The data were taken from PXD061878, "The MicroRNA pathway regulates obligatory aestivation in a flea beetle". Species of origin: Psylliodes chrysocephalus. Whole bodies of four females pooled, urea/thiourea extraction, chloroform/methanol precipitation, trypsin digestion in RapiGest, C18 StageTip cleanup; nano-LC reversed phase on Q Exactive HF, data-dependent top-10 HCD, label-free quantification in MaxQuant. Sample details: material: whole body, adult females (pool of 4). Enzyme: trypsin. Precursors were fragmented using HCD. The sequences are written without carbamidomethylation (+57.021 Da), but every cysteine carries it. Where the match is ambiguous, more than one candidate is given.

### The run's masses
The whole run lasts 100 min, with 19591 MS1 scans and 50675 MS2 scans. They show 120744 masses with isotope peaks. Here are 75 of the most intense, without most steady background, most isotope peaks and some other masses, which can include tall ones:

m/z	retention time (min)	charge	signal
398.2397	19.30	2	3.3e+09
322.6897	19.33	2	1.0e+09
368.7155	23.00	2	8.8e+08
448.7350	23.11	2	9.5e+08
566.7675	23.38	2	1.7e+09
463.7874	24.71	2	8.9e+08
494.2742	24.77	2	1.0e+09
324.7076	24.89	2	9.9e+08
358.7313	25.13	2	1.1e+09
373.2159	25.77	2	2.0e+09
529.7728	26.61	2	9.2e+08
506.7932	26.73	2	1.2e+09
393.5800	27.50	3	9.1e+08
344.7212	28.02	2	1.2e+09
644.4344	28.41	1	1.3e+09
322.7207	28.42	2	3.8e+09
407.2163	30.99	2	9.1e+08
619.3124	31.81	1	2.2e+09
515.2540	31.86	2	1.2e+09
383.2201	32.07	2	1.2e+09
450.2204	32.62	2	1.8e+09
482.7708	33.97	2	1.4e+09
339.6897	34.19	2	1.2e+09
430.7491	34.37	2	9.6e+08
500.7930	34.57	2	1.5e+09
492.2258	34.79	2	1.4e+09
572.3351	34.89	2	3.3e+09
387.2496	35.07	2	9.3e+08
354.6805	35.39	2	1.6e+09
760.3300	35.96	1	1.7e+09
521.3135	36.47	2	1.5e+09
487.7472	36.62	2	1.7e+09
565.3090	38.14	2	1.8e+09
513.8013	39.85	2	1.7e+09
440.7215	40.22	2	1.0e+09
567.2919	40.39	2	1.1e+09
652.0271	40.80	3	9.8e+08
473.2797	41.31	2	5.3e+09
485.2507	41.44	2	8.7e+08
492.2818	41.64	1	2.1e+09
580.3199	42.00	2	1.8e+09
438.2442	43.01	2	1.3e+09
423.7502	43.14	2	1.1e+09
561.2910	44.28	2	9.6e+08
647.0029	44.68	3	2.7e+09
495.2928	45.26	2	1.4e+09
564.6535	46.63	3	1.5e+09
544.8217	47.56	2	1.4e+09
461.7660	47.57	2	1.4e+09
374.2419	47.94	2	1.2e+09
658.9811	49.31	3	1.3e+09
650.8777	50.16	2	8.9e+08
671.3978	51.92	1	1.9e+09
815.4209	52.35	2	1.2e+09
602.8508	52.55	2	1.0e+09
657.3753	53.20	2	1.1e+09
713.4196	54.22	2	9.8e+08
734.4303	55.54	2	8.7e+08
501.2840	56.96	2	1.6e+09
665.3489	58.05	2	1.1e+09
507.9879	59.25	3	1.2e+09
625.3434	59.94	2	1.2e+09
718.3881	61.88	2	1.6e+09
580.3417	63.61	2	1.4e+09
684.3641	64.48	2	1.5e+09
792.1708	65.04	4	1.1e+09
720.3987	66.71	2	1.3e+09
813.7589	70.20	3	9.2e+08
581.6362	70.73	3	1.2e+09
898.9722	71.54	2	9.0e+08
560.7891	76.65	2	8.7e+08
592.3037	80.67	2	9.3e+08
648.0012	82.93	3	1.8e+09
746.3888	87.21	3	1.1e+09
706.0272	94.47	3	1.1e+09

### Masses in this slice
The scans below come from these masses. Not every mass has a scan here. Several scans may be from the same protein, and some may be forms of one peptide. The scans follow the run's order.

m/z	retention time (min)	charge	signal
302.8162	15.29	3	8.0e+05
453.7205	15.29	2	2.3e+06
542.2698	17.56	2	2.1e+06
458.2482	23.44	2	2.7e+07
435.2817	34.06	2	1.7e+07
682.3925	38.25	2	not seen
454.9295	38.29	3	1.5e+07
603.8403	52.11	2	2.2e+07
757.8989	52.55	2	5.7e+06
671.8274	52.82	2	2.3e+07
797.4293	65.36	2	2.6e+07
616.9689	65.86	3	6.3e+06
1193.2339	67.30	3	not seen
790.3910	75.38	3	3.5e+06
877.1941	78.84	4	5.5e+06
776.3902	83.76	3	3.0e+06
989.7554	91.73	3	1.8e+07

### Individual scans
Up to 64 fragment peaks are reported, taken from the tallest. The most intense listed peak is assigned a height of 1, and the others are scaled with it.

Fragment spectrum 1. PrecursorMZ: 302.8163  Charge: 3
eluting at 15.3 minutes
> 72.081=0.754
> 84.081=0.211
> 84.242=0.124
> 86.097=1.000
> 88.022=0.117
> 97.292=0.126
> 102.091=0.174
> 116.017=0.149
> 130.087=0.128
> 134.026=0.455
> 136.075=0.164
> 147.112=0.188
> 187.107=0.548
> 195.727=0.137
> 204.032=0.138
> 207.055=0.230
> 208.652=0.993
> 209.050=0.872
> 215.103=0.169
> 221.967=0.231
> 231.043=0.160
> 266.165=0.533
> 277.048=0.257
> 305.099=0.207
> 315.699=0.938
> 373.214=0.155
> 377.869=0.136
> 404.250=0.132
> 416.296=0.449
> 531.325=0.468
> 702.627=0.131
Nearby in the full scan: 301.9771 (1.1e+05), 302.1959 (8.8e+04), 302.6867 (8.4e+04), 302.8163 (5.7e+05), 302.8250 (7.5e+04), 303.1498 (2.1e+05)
Interpreted peaks:
86.097,imm(L/I)
208.652,y3++
266.165,y4++
531.325,y4+
416.296,y3+
84.081,imm(K-NH3)
147.112,y1+
130.087,y1-NH3+
Ranking:
#1 [+42.0106]-MSDDLRK [fairly confident]
Protein: Phosphatidate cytidylyltransferase (PSYICH_LOCUS9306, A0A9P0CYR5)

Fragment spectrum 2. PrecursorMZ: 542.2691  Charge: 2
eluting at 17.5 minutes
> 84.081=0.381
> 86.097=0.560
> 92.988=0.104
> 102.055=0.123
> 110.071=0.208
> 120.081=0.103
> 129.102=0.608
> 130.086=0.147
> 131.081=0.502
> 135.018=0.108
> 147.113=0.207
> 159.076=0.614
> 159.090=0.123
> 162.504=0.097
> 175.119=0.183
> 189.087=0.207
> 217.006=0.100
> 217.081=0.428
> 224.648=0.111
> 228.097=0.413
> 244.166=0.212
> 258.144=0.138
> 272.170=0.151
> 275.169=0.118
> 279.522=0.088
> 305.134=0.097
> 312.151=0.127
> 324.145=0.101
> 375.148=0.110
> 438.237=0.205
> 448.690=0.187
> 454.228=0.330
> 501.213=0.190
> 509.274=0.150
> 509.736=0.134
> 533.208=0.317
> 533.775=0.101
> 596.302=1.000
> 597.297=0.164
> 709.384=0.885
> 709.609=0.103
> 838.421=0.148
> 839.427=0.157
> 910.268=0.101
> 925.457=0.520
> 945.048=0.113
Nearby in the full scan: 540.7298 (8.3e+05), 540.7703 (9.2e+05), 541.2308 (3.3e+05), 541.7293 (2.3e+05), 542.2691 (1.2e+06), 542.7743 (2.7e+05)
Interpreted peaks:
596.302,y5+
709.384,y6+
159.076,b2+
129.102,y1-H2O+
86.097,imm(L/I)
925.457,y8+
131.081,a2+
217.081,SE internal
228.097,b3-H2O+
84.081,imm(K-NH3)
454.228,y8-H2O++
147.113,y1+
189.087,SE-CO internal
438.237,y3+
839.427,y7+ 13C
509.274,y4+
838.421,y7+
130.086,y1-NH3+
258.144,y2-NH3+
102.055,imm(E)
275.169,y2+
375.148,b4+
Ranking:
#1 ASSELSAYQK [confident]
Protein: Proteasome subunit alpha type (PSYICH_LOCUS2508, A0A9P0G5Y6)

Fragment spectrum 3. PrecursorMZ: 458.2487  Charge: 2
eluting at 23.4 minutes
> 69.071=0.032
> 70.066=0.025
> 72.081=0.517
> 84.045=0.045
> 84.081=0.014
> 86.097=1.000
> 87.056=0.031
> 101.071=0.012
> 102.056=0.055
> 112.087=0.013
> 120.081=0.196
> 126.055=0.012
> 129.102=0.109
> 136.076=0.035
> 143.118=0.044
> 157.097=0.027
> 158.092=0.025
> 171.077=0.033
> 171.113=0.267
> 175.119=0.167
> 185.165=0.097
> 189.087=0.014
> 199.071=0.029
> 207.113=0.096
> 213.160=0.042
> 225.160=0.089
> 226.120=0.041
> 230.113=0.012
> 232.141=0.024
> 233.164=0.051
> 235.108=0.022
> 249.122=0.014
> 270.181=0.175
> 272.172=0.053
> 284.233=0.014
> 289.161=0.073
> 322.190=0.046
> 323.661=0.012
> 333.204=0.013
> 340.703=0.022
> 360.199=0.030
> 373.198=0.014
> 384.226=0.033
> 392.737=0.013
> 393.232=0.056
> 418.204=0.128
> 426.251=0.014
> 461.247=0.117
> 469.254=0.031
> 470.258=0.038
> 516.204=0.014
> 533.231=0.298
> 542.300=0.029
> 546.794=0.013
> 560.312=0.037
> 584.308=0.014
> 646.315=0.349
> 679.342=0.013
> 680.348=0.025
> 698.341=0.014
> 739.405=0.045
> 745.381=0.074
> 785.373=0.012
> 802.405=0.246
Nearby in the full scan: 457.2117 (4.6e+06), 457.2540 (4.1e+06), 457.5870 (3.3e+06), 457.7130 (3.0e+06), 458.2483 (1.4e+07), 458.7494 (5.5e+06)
Interpreted peaks:
86.097,imm(L/I)
72.081,imm(V)
646.315,y5+
533.231,y4+
171.113,b2+
802.405,y7+
270.181,b3+
175.119,y1+
418.204,y3+
129.102,GV-CO internal
185.165,VL-CO internal
745.381,y6+
289.161,y2+
102.056,imm(E)
84.045,imm(E-H2O)
143.118,a2+
213.160,VL internal
87.056,imm(N)
157.097,GV internal
158.092,y1-NH3+
516.204,y4-NH3+
373.198,y6++
112.087,imm(R-NH3)
323.661,y5++
785.373,y7-NH3+
Ranking:
#1 IGVLDENR [confident]
Protein: Small ribosomal subunit protein uS4 (PSYICH_LOCUS1926, A0A9P0CKH5)

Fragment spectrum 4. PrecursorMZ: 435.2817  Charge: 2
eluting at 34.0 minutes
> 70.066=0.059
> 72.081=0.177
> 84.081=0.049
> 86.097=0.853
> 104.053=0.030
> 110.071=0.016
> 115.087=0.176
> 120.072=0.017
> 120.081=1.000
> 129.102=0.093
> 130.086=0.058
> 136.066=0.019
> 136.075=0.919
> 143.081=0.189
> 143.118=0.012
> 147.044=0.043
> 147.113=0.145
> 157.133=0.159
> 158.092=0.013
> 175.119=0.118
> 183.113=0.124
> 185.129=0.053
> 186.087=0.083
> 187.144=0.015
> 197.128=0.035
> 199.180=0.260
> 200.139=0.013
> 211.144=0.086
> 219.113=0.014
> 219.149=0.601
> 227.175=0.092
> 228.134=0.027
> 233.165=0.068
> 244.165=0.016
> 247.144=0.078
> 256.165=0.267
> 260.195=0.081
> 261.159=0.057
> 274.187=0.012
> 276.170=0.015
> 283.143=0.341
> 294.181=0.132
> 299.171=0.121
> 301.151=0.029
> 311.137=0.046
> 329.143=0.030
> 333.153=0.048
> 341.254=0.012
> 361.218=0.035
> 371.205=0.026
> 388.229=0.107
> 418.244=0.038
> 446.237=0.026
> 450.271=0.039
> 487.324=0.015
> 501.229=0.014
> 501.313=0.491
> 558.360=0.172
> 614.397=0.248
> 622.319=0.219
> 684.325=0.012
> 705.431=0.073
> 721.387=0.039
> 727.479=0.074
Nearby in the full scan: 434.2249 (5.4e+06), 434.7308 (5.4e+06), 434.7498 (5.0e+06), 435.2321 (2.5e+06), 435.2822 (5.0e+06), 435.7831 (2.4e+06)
Interpreted peaks:
86.097,imm(L/I)
501.313,y4+
256.165,b3+
614.397,y5+
143.081,b2+
72.081,imm(V)
115.087,a2+
175.119,y1+
388.229,y3+
727.479,y6+
371.205,y3-NH3+
158.092,y1-NH3+
274.187,y2+
Ranking:
#1 AALIINVR [confident]
Protein: Fatty acyl-CoA reductase (PSYICH_LOCUS365, A0A9P0CFZ8)

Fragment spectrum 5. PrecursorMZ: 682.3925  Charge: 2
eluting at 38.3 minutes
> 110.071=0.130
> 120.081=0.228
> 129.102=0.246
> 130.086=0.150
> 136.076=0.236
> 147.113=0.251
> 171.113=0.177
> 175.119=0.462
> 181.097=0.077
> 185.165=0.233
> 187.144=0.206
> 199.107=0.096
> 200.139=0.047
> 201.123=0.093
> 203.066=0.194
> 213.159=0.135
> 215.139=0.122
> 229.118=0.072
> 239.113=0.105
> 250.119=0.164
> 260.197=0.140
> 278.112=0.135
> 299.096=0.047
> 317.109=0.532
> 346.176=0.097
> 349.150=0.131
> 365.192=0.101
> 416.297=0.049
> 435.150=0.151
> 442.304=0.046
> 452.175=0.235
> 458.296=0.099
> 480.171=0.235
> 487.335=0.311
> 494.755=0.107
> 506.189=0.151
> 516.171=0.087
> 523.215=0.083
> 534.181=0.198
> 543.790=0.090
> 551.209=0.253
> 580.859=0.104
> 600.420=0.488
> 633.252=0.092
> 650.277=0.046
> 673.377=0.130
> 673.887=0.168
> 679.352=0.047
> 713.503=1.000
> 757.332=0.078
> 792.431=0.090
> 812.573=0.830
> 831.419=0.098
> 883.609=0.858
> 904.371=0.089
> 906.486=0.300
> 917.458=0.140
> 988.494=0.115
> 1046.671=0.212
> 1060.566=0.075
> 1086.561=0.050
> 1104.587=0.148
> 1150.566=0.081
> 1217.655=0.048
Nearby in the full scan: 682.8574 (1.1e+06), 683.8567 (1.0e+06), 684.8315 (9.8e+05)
Interpreted peaks:
713.503,y6+
883.609,y8+
812.573,y7+
317.109,b3+
600.420,y5+
175.119,y1+
487.335,y4+
551.209,b5+
136.076,imm(Y)
480.171,b4+
452.175,a4+
185.165,VI-CO internal
1046.671,y9+
534.181,b5-NH3+
203.066,b2+
171.113,AV internal
250.119,NY-CO internal
278.112,NY internal
213.159,VI internal
349.150,NYA internal
673.377,prec-NH3++
580.859,y10++
633.252,b6-NH3+
523.215,a5+
1060.566,b10+
416.297,y3+
299.096,b3-H2O+
442.304,y8++
650.277,b6+
Ranking:
#1 SDNYAVIIALKR via the M+1 peak [confident]
Protein: Proteasome subunit alpha type (PSYICH_LOCUS2508, A0A9P0G5Y6)

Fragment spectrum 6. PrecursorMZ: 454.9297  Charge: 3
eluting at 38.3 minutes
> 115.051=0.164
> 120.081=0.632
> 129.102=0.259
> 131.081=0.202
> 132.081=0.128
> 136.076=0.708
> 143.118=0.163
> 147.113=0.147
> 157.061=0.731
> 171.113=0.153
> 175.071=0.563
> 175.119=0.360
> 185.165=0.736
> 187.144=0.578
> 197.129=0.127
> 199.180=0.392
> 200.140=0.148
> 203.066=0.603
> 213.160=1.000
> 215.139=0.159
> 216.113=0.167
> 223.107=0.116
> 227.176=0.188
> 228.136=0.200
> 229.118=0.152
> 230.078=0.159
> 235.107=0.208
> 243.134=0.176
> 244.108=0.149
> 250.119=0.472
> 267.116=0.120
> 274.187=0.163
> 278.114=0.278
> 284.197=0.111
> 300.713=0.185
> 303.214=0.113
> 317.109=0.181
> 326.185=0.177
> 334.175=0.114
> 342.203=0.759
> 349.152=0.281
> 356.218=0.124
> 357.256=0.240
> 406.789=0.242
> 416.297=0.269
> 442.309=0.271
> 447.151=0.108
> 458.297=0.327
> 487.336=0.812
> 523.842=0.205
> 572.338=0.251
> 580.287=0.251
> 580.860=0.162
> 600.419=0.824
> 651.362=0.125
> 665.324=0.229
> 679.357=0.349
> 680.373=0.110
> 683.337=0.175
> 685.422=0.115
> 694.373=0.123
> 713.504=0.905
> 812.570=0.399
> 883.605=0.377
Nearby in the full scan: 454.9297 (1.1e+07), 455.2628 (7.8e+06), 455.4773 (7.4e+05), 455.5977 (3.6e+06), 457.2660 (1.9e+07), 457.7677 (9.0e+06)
Interpreted peaks:
213.160,VI internal
713.504,y6+
600.419,y5+
487.336,y4+
185.165,VI-CO internal
136.076,imm(Y)
203.066,b2+
175.071,a2+
250.119,NY-CO internal
812.570,y7+
199.180,II-CO internal
883.605,y8+
175.119,y1+
349.152,NYA internal
278.114,NY internal
442.309,y8++
416.297,y3+
406.789,y7++
357.256,y6++
235.107,YA internal
523.842,y9++
227.176,II internal
300.713,y5++
317.109,b3+
143.118,AV-CO internal
580.860,y10++
230.078,DN internal
171.113,AV internal
200.140,y3-NH3++
334.175,YAV internal
303.214,y2+
284.197,AVI internal
Ranking:
#1 SDNYAVIIALKR [confident]
Protein: Proteasome subunit alpha type (PSYICH_LOCUS2508, A0A9P0G5Y6)

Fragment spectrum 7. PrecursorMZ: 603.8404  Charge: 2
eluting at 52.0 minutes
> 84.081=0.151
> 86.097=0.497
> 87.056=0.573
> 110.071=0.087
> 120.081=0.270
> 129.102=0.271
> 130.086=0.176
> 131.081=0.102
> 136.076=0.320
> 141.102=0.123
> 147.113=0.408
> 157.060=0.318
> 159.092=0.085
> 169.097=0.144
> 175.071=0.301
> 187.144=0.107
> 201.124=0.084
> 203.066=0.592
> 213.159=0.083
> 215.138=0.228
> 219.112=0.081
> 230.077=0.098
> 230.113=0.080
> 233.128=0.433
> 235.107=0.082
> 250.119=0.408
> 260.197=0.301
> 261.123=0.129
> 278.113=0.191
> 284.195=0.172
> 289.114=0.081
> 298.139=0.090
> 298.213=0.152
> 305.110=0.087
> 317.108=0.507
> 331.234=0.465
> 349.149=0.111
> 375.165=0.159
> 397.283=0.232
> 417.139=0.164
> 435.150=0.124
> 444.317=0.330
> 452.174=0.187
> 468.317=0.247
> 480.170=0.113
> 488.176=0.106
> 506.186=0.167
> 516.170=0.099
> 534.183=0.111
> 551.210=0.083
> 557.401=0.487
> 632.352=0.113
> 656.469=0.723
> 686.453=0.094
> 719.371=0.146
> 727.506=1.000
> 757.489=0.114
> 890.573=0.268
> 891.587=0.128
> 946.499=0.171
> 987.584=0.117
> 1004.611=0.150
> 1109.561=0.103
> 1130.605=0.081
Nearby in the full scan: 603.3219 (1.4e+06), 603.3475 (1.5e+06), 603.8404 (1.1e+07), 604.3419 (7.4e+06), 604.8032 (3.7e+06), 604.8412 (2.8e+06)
Compared with scan 6, this peptide measures about 156.10 Da lighter. Shared peaks include scan 6's b2+ and b3+. Moved by the same mass: that scan's y2+ to 147.113 (y1+ here), y3+ to 260.197 (y2+ here), y4+ to 331.234 (y3+ here), y5+ to 444.317 (y4+ here), y6+ to 557.401 (y5+ here).
Interpreted peaks:
727.506,y7+
656.469,y6+
203.066,b2+
87.056,imm(N)
317.108,b3+
86.097,imm(L/I)
557.401,y5+
331.234,y3+
250.119,NY-CO internal
147.113,y1+
444.317,y4+
136.076,imm(Y)
175.071,a2+
260.197,y2+
129.102,y1-H2O+
890.573,y8+
397.283,AVII internal
278.113,NY internal
452.174,a4+
130.086,y1-NH3+
284.195,AVI internal
298.213,IIA internal
84.081,imm(K-NH3)
1004.611,y9+
987.584,y9-NH3+
480.170,b4+
349.149,NYA internal
534.183,b5-NH3+
230.077,DN internal
213.159,VI internal
551.210,b5+
235.107,YA internal
289.114,a3+
Ranking:
#1 SDNYAVIIALK [confident]
Protein: Proteasome subunit alpha type (PSYICH_LOCUS2508, A0A9P0G5Y6)

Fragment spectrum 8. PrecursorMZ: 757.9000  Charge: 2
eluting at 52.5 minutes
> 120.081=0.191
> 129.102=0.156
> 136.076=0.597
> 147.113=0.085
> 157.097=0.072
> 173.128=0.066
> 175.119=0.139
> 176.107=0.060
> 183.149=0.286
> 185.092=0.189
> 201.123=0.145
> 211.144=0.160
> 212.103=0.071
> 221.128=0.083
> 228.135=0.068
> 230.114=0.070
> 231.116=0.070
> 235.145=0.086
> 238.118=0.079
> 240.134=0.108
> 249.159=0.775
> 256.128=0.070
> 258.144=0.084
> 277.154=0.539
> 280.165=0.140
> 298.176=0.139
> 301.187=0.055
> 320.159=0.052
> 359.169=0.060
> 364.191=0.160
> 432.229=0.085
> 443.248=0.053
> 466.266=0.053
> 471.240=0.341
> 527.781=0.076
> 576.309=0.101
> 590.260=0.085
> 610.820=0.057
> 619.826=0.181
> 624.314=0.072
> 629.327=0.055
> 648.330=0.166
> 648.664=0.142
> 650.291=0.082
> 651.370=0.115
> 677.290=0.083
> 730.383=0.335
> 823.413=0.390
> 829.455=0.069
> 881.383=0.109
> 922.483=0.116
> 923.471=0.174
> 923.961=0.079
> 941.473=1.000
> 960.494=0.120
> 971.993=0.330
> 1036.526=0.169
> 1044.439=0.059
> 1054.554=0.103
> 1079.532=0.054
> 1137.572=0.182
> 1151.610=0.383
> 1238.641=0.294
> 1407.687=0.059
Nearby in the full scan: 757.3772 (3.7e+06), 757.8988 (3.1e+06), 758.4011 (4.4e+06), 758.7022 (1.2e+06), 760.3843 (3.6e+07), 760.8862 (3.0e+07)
Interpreted peaks:
941.473,y8+
249.159,a2+
136.076,imm(Y)
277.154,b2+
1151.610,y10+
471.240,y8++
730.383,y6+
1238.641,y11+
183.149,PL-CO internal
120.081,imm(F)
185.092,SP internal
619.826,y11++
923.471,y8-H2O+
364.191,b3+
211.144,PL internal
129.102,y1-H2O+
201.123,y2-NH3+
280.165,LSP-H2O internal
298.176,LSP internal
1054.554,y9+
576.309,y10++
147.113,y1+
527.781,y9++
157.097,SP-CO internal
212.103,PN internal
610.820,y11-H2O++
629.327,y5+
466.266,y4+
320.159,TFA internal
Ranking:
#1 YLSPLPNTYTFAK [confident]
Protein: Fatty acyl-CoA reductase (PSYICH_LOCUS365, A0A9P0CFZ8)

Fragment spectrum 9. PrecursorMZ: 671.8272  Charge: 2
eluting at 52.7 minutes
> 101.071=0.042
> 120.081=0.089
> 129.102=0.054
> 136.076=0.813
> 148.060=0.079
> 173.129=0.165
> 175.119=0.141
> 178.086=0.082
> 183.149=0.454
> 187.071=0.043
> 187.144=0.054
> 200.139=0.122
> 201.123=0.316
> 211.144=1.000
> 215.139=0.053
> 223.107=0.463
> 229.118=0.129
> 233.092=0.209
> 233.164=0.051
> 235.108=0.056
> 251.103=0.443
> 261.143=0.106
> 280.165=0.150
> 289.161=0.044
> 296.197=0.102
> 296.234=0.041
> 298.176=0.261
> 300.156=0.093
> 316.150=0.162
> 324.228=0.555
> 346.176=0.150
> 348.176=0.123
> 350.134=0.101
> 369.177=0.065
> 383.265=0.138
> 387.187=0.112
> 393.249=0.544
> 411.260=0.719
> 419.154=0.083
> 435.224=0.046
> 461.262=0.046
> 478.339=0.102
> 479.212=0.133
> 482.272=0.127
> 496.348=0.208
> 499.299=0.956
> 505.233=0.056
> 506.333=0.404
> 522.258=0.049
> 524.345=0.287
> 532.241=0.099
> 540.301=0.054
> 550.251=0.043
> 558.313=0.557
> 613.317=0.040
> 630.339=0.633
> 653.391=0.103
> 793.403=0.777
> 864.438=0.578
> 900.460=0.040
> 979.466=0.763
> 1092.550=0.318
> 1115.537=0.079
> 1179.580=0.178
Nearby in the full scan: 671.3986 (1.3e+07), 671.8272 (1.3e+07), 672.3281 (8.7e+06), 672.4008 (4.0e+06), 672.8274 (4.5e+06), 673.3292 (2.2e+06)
Interpreted peaks:
211.144,PL internal
499.299,y4+
136.076,imm(Y)
793.403,y6+
979.466,y8+
630.339,y5+
864.438,y7+
223.107,a2+
183.149,PL-CO internal
251.103,b2+
1092.550,y9+
201.123,SL internal
233.092,b2-H2O+
1179.580,y10+
173.129,SL-CO internal
316.150,SLD internal
346.176,b3-H2O+
175.119,y1+
479.212,b4+
229.118,LD internal
482.272,y4-NH3+
387.187,SLDA internal
350.134,DAY internal
532.241,b5-H2O+
300.156,LDA internal
235.108,AY internal
522.258,a5+
289.161,y2+
550.251,b5+
187.071,DA internal
613.317,y5-NH3+
Ranking:
#1 YSLDAYMPLNR [confident]
Protein: Proteasome subunit alpha type (PSYICH_LOCUS2508, A0A9P0G5Y6)

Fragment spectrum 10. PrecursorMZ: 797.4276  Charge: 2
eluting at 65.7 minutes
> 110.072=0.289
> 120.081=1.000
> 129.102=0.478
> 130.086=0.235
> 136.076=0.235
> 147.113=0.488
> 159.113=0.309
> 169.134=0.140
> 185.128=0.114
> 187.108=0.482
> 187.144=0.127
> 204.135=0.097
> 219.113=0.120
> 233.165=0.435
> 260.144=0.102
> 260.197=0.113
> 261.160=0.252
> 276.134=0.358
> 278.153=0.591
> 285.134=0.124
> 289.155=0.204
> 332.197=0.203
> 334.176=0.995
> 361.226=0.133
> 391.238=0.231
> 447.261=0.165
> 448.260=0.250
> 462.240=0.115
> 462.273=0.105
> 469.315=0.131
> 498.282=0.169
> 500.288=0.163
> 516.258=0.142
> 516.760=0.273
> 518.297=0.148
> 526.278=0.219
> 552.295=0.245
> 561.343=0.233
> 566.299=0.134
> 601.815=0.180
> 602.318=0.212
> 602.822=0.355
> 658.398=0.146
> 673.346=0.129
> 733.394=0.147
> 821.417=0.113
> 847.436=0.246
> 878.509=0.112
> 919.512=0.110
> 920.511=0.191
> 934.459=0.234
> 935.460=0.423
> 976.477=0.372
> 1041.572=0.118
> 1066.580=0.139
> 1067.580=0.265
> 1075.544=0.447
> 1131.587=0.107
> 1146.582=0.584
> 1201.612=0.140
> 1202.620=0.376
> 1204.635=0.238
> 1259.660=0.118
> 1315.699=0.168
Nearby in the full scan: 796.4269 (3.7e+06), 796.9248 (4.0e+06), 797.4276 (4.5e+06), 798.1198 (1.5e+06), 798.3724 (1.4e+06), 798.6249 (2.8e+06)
Interpreted peaks: -
Ranking: unknown
Some peaks fit a peptide that may have been co-isolated: FAGLHFFNPVAIMK [z=2] - y1+ 147.113, b2+ 219.113, b3+ 276.134, y2+ 278.153, y3+ 391.238, y4+ 462.273, b5+ 526.278, y5+ 561.343, y6+ 658.398, b6+ 673.346, y8+ 919.512, b8+ 934.459, y9+ 1066.580, b11+ 1201.612

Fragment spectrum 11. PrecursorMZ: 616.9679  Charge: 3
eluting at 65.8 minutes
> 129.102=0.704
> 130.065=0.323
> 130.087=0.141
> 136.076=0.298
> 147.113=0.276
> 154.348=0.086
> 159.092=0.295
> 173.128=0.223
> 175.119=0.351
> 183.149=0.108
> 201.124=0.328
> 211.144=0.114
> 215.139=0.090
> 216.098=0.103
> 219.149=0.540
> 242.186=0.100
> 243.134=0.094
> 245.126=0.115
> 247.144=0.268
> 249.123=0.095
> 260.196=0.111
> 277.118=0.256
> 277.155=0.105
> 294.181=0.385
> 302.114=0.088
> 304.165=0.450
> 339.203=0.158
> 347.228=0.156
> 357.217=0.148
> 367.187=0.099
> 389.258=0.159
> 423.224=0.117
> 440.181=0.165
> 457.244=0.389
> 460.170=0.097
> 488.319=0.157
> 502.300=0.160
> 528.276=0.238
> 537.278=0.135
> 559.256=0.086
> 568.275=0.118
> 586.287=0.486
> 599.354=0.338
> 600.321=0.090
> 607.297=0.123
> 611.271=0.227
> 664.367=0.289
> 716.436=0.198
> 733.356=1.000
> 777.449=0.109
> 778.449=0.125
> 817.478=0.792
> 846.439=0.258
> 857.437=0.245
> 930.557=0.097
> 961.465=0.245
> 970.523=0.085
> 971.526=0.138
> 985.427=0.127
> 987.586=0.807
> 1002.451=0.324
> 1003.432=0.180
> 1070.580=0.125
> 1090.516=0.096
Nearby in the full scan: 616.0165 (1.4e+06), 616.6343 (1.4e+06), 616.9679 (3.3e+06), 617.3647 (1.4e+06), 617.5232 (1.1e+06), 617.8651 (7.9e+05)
Interpreted peaks:
733.356,y5+
129.102,y1-H2O+
586.287,y4+
457.244,y3+
294.181,y2+
1002.451,b8+
136.076,imm(Y)
159.092,imm(W)
147.113,y1+
846.439,y6+
961.465,y7+
440.181,FEY internal
339.203,b3-H2O+
357.217,b3+
130.087,y1-NH3+
985.427,b8-NH3+
568.275,y4-H2O+
277.155,y2-NH3+
242.186,b2+
460.170,TNED internal
1090.516,y8+
Ranking:
#1 IKDWTNEDIFEYFK via the M+1 peak [confident]
Protein: Fatty acyl-CoA reductase (PSYICH_LOCUS365, A0A9P0CFZ8)

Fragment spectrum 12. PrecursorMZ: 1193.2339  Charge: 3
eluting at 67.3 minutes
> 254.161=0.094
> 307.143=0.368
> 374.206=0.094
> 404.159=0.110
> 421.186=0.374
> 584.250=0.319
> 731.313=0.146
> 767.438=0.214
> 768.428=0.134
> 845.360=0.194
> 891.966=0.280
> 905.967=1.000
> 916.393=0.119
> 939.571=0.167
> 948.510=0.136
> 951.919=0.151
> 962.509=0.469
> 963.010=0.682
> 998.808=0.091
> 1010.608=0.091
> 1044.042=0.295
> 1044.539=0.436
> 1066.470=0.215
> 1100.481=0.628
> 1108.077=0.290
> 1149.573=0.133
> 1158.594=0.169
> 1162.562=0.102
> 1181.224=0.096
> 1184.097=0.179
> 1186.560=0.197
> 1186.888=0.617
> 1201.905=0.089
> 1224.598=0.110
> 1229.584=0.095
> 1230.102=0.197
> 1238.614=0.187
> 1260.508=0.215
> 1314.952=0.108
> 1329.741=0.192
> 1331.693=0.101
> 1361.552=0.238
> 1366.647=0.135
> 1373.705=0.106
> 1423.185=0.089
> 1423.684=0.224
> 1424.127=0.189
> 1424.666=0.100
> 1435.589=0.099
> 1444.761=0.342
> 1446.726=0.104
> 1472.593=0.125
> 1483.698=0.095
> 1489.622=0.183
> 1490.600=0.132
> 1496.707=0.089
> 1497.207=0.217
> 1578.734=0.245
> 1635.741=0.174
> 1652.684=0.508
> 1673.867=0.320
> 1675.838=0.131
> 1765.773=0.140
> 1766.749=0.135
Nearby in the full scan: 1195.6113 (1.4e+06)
Interpreted peaks:
905.967,b18++
963.010,b19++ 13C
1100.481,y9+
1186.888,prec-NH3+++
1652.684,y13+
962.509,b19++
1044.539,b20++ 13C
421.186,y3+
307.143,y2+
1444.761,b14+
1673.867,b17+
584.250,y4+
1044.042,b20++
1108.077,b21++
1361.552,y11+
1423.684,b27++ 13C
1497.207,b28++ 13C
1066.470,y18++
1260.508,y10+
1230.102,b23-NH3++
1186.560,prec-H2O+++
845.360,y6+
1329.741,b13+
1238.614,b23++
1489.622,y12+
1158.594,b22++
939.571,b9+
951.919,y15++
731.313,y5+
1765.773,y14+
1149.573,b22-H2O++
1472.593,y12-NH3+
916.393,y7+
404.159,y3-NH3+
254.161,b2+
1010.608,b10+
1496.707,b28++
1423.185,b27++
Ranking:
#1 RPFGVGLLVAGFDDTGAHIYQTCPSANFYNCK via the M+2 peak [confident]
Protein: Proteasome subunit alpha type (PSYICH_LOCUS2508, A0A9P0G5Y6)

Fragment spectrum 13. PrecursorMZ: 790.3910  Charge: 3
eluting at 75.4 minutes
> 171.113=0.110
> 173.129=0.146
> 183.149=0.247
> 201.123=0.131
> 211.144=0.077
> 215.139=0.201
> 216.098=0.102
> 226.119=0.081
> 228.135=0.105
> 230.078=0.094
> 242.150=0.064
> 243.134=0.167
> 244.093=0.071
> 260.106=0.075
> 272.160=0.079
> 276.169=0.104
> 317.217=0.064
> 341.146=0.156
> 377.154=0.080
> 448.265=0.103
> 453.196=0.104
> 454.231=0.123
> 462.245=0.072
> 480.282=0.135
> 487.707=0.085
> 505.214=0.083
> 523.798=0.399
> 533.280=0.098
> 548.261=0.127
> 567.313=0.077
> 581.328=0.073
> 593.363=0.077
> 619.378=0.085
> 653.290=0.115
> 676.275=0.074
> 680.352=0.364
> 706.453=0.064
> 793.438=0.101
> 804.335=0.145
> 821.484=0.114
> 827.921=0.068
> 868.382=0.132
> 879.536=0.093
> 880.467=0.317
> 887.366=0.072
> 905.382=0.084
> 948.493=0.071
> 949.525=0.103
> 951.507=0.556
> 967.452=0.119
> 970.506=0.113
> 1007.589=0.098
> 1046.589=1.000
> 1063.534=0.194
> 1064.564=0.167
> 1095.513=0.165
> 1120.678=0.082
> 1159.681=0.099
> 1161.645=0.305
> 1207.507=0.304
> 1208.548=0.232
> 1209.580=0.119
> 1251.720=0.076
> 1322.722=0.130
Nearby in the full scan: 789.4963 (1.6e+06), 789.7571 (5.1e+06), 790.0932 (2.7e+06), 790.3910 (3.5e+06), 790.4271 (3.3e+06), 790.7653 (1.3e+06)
Interpreted peaks: -
Ranking: none found
Some peaks fit a peptide that may have been co-isolated: FKDFDSQVQLLPQDILYGIK [z=3] - b2+ 276.169, y3+ 317.217, y4+ 480.282, y5+ 593.363, b5+ 653.290, y6+ 706.453, b7+ 868.382, b8+ 967.452, y9+ 1046.589, b9+ 1095.513

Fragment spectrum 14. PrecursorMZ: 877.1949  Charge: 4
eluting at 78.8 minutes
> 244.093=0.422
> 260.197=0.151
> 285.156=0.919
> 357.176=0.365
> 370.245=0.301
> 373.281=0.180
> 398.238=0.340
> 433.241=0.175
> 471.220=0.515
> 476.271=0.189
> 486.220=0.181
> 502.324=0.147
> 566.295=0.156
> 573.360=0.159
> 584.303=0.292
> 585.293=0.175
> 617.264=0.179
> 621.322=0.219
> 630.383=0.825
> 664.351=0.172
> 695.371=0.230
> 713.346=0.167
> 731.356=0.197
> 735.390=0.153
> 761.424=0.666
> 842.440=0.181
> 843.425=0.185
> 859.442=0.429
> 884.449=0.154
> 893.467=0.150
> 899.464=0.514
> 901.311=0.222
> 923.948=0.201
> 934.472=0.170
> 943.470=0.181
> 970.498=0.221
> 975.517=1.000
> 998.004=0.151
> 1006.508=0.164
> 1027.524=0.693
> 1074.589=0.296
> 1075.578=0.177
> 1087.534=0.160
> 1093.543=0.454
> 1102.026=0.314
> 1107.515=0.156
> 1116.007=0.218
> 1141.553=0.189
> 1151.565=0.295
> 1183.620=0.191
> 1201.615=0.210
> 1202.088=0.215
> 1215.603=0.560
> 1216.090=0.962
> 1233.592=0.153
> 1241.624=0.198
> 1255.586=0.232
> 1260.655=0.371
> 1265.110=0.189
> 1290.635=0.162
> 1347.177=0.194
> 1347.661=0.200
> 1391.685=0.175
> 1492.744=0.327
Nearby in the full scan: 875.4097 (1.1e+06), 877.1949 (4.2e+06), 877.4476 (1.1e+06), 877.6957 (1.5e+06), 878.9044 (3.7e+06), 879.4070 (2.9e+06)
Interpreted peaks:
975.517,y9+
630.383,y6+
761.424,y7+
1215.603,b22++
471.220,b4+
1093.543,b10-NH3+
1260.655,y12+
357.176,INE internal
398.238,VLNA internal
1492.744,y14+
1074.589,y10+
584.303,b5+
486.220,NEIE internal
373.281,y3+
1391.685,y13+
713.346,b6+
1006.508,b18++
573.360,y5+
566.295,b5-H2O+
260.197,y2+
998.004,b18-NH3++
502.324,y4+
Ranking:
#1 NINEIEVLNAAQHDIHTVTMGEVVDMGAELIK via the M+2 peak [leaning]
Protein: Fatty acyl-CoA reductase (PSYICH_LOCUS365, A0A9P0CFZ8), if the peptide is right

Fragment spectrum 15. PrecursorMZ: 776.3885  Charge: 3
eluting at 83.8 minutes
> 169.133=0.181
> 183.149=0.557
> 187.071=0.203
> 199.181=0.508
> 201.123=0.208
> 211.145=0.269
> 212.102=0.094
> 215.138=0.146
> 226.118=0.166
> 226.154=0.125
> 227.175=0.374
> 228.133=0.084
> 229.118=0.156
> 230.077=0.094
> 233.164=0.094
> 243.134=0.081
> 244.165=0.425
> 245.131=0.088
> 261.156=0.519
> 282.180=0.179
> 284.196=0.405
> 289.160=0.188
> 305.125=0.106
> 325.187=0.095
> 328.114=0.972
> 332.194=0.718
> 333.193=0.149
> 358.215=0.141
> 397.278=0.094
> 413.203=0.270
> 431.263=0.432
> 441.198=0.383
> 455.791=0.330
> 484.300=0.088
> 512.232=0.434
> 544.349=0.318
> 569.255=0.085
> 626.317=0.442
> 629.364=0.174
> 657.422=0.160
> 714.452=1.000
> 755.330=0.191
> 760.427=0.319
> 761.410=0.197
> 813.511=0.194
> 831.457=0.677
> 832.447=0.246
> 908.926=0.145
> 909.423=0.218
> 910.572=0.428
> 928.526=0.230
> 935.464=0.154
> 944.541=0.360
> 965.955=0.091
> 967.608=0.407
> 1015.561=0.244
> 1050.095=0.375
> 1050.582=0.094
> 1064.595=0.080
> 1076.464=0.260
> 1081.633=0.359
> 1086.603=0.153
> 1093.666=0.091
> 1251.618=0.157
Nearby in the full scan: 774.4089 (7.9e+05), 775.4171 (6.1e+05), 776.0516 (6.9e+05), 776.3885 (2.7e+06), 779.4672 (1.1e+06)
Interpreted peaks:
714.452,y8+
328.114,b3+
332.194,y4+
183.149,PI-CO internal
261.156,y3+
199.181,LL-CO internal
512.232,b5+
431.263,y5+
910.572,y10+
967.608,y11+
284.196,GLL internal
441.198,b4+
227.175,LL internal
1081.633,y12+
455.791,y10++
544.349,y6+
413.203,a4+
211.145,PI internal
813.511,y9+
755.330,b7+
282.180,PIA internal
657.422,y7+
230.077,ND internal
397.278,LLVA internal
484.300,y11++
569.255,b6+
228.133,VAG internal
1064.595,y12-NH3+
Ranking:
#1 DDPIAGWNDNFNGPVGLLVAGGK via the M+1 peak [confident]
Protein: Fatty acyl-CoA reductase (PSYICH_LOCUS365, A0A9P0CFZ8)

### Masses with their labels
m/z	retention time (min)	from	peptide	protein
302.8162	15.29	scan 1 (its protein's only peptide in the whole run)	[+42.0106]-MSDDLRK	Phosphatidate cytidylyltransferase (A0A9P0CYR5) (rests on one peptide)
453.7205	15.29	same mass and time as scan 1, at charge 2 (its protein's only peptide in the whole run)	[+42.0106]-MSDDLRK	Phosphatidate cytidylyltransferase (A0A9P0CYR5) (rests on one peptide)
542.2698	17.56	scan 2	ASSELSAYQK	Proteasome subunit alpha type (A0A9P0G5Y6)
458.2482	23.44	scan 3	IGVLDENR	Small ribosomal subunit protein uS4 (A0A9P0CKH5)
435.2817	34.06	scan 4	AALIINVR	Fatty acyl-CoA reductase (A0A9P0CFZ8)
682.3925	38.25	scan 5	SDNYAVIIALKR via the M+1 peak	Proteasome subunit alpha type (A0A9P0G5Y6)
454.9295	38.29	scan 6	SDNYAVIIALKR	Proteasome subunit alpha type (A0A9P0G5Y6)
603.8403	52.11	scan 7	SDNYAVIIALK	Proteasome subunit alpha type (A0A9P0G5Y6)
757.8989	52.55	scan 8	YLSPLPNTYTFAK	Fatty acyl-CoA reductase (A0A9P0CFZ8)
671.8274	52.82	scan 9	YSLDAYMPLNR	Proteasome subunit alpha type (A0A9P0G5Y6)
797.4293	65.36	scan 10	unlabelled	-
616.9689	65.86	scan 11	IKDWTNEDIFEYFK via the M+1 peak	Fatty acyl-CoA reductase (A0A9P0CFZ8)
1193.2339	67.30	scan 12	RPFGVGLLVAGFDDTGAHIYQTCPSANFYNCK via the M+2 peak	Proteasome subunit alpha type (A0A9P0G5Y6)
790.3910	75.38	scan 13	unlabelled	-
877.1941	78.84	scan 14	NINEIEVLNAAQHDIHTVTMGEVVDMGAELIK via the M+2 peak (uncertain)	Fatty acyl-CoA reductase (A0A9P0CFZ8), if the peptide is right
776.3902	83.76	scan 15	DDPIAGWNDNFNGPVGLLVAGGK via the M+1 peak	Fatty acyl-CoA reductase (A0A9P0CFZ8)
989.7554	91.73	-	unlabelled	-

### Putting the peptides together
- Scans 2, 5, 6, 7, 9 and 12: 5 peptides of Proteasome subunit alpha type (PSYICH_LOCUS2508, A0A9P0G5Y6). These scans cover residues 40-61, 97-107 and 126-157 of its 280 residues.
- Scans 4, 8, 11 and 15: 4 peptides of Fatty acyl-CoA reductase (PSYICH_LOCUS365, A0A9P0CFZ8). These scans cover residues 122-129, 195-207, 237-259 and 427-440 of its 508 residues. Scan 14 may belong here too.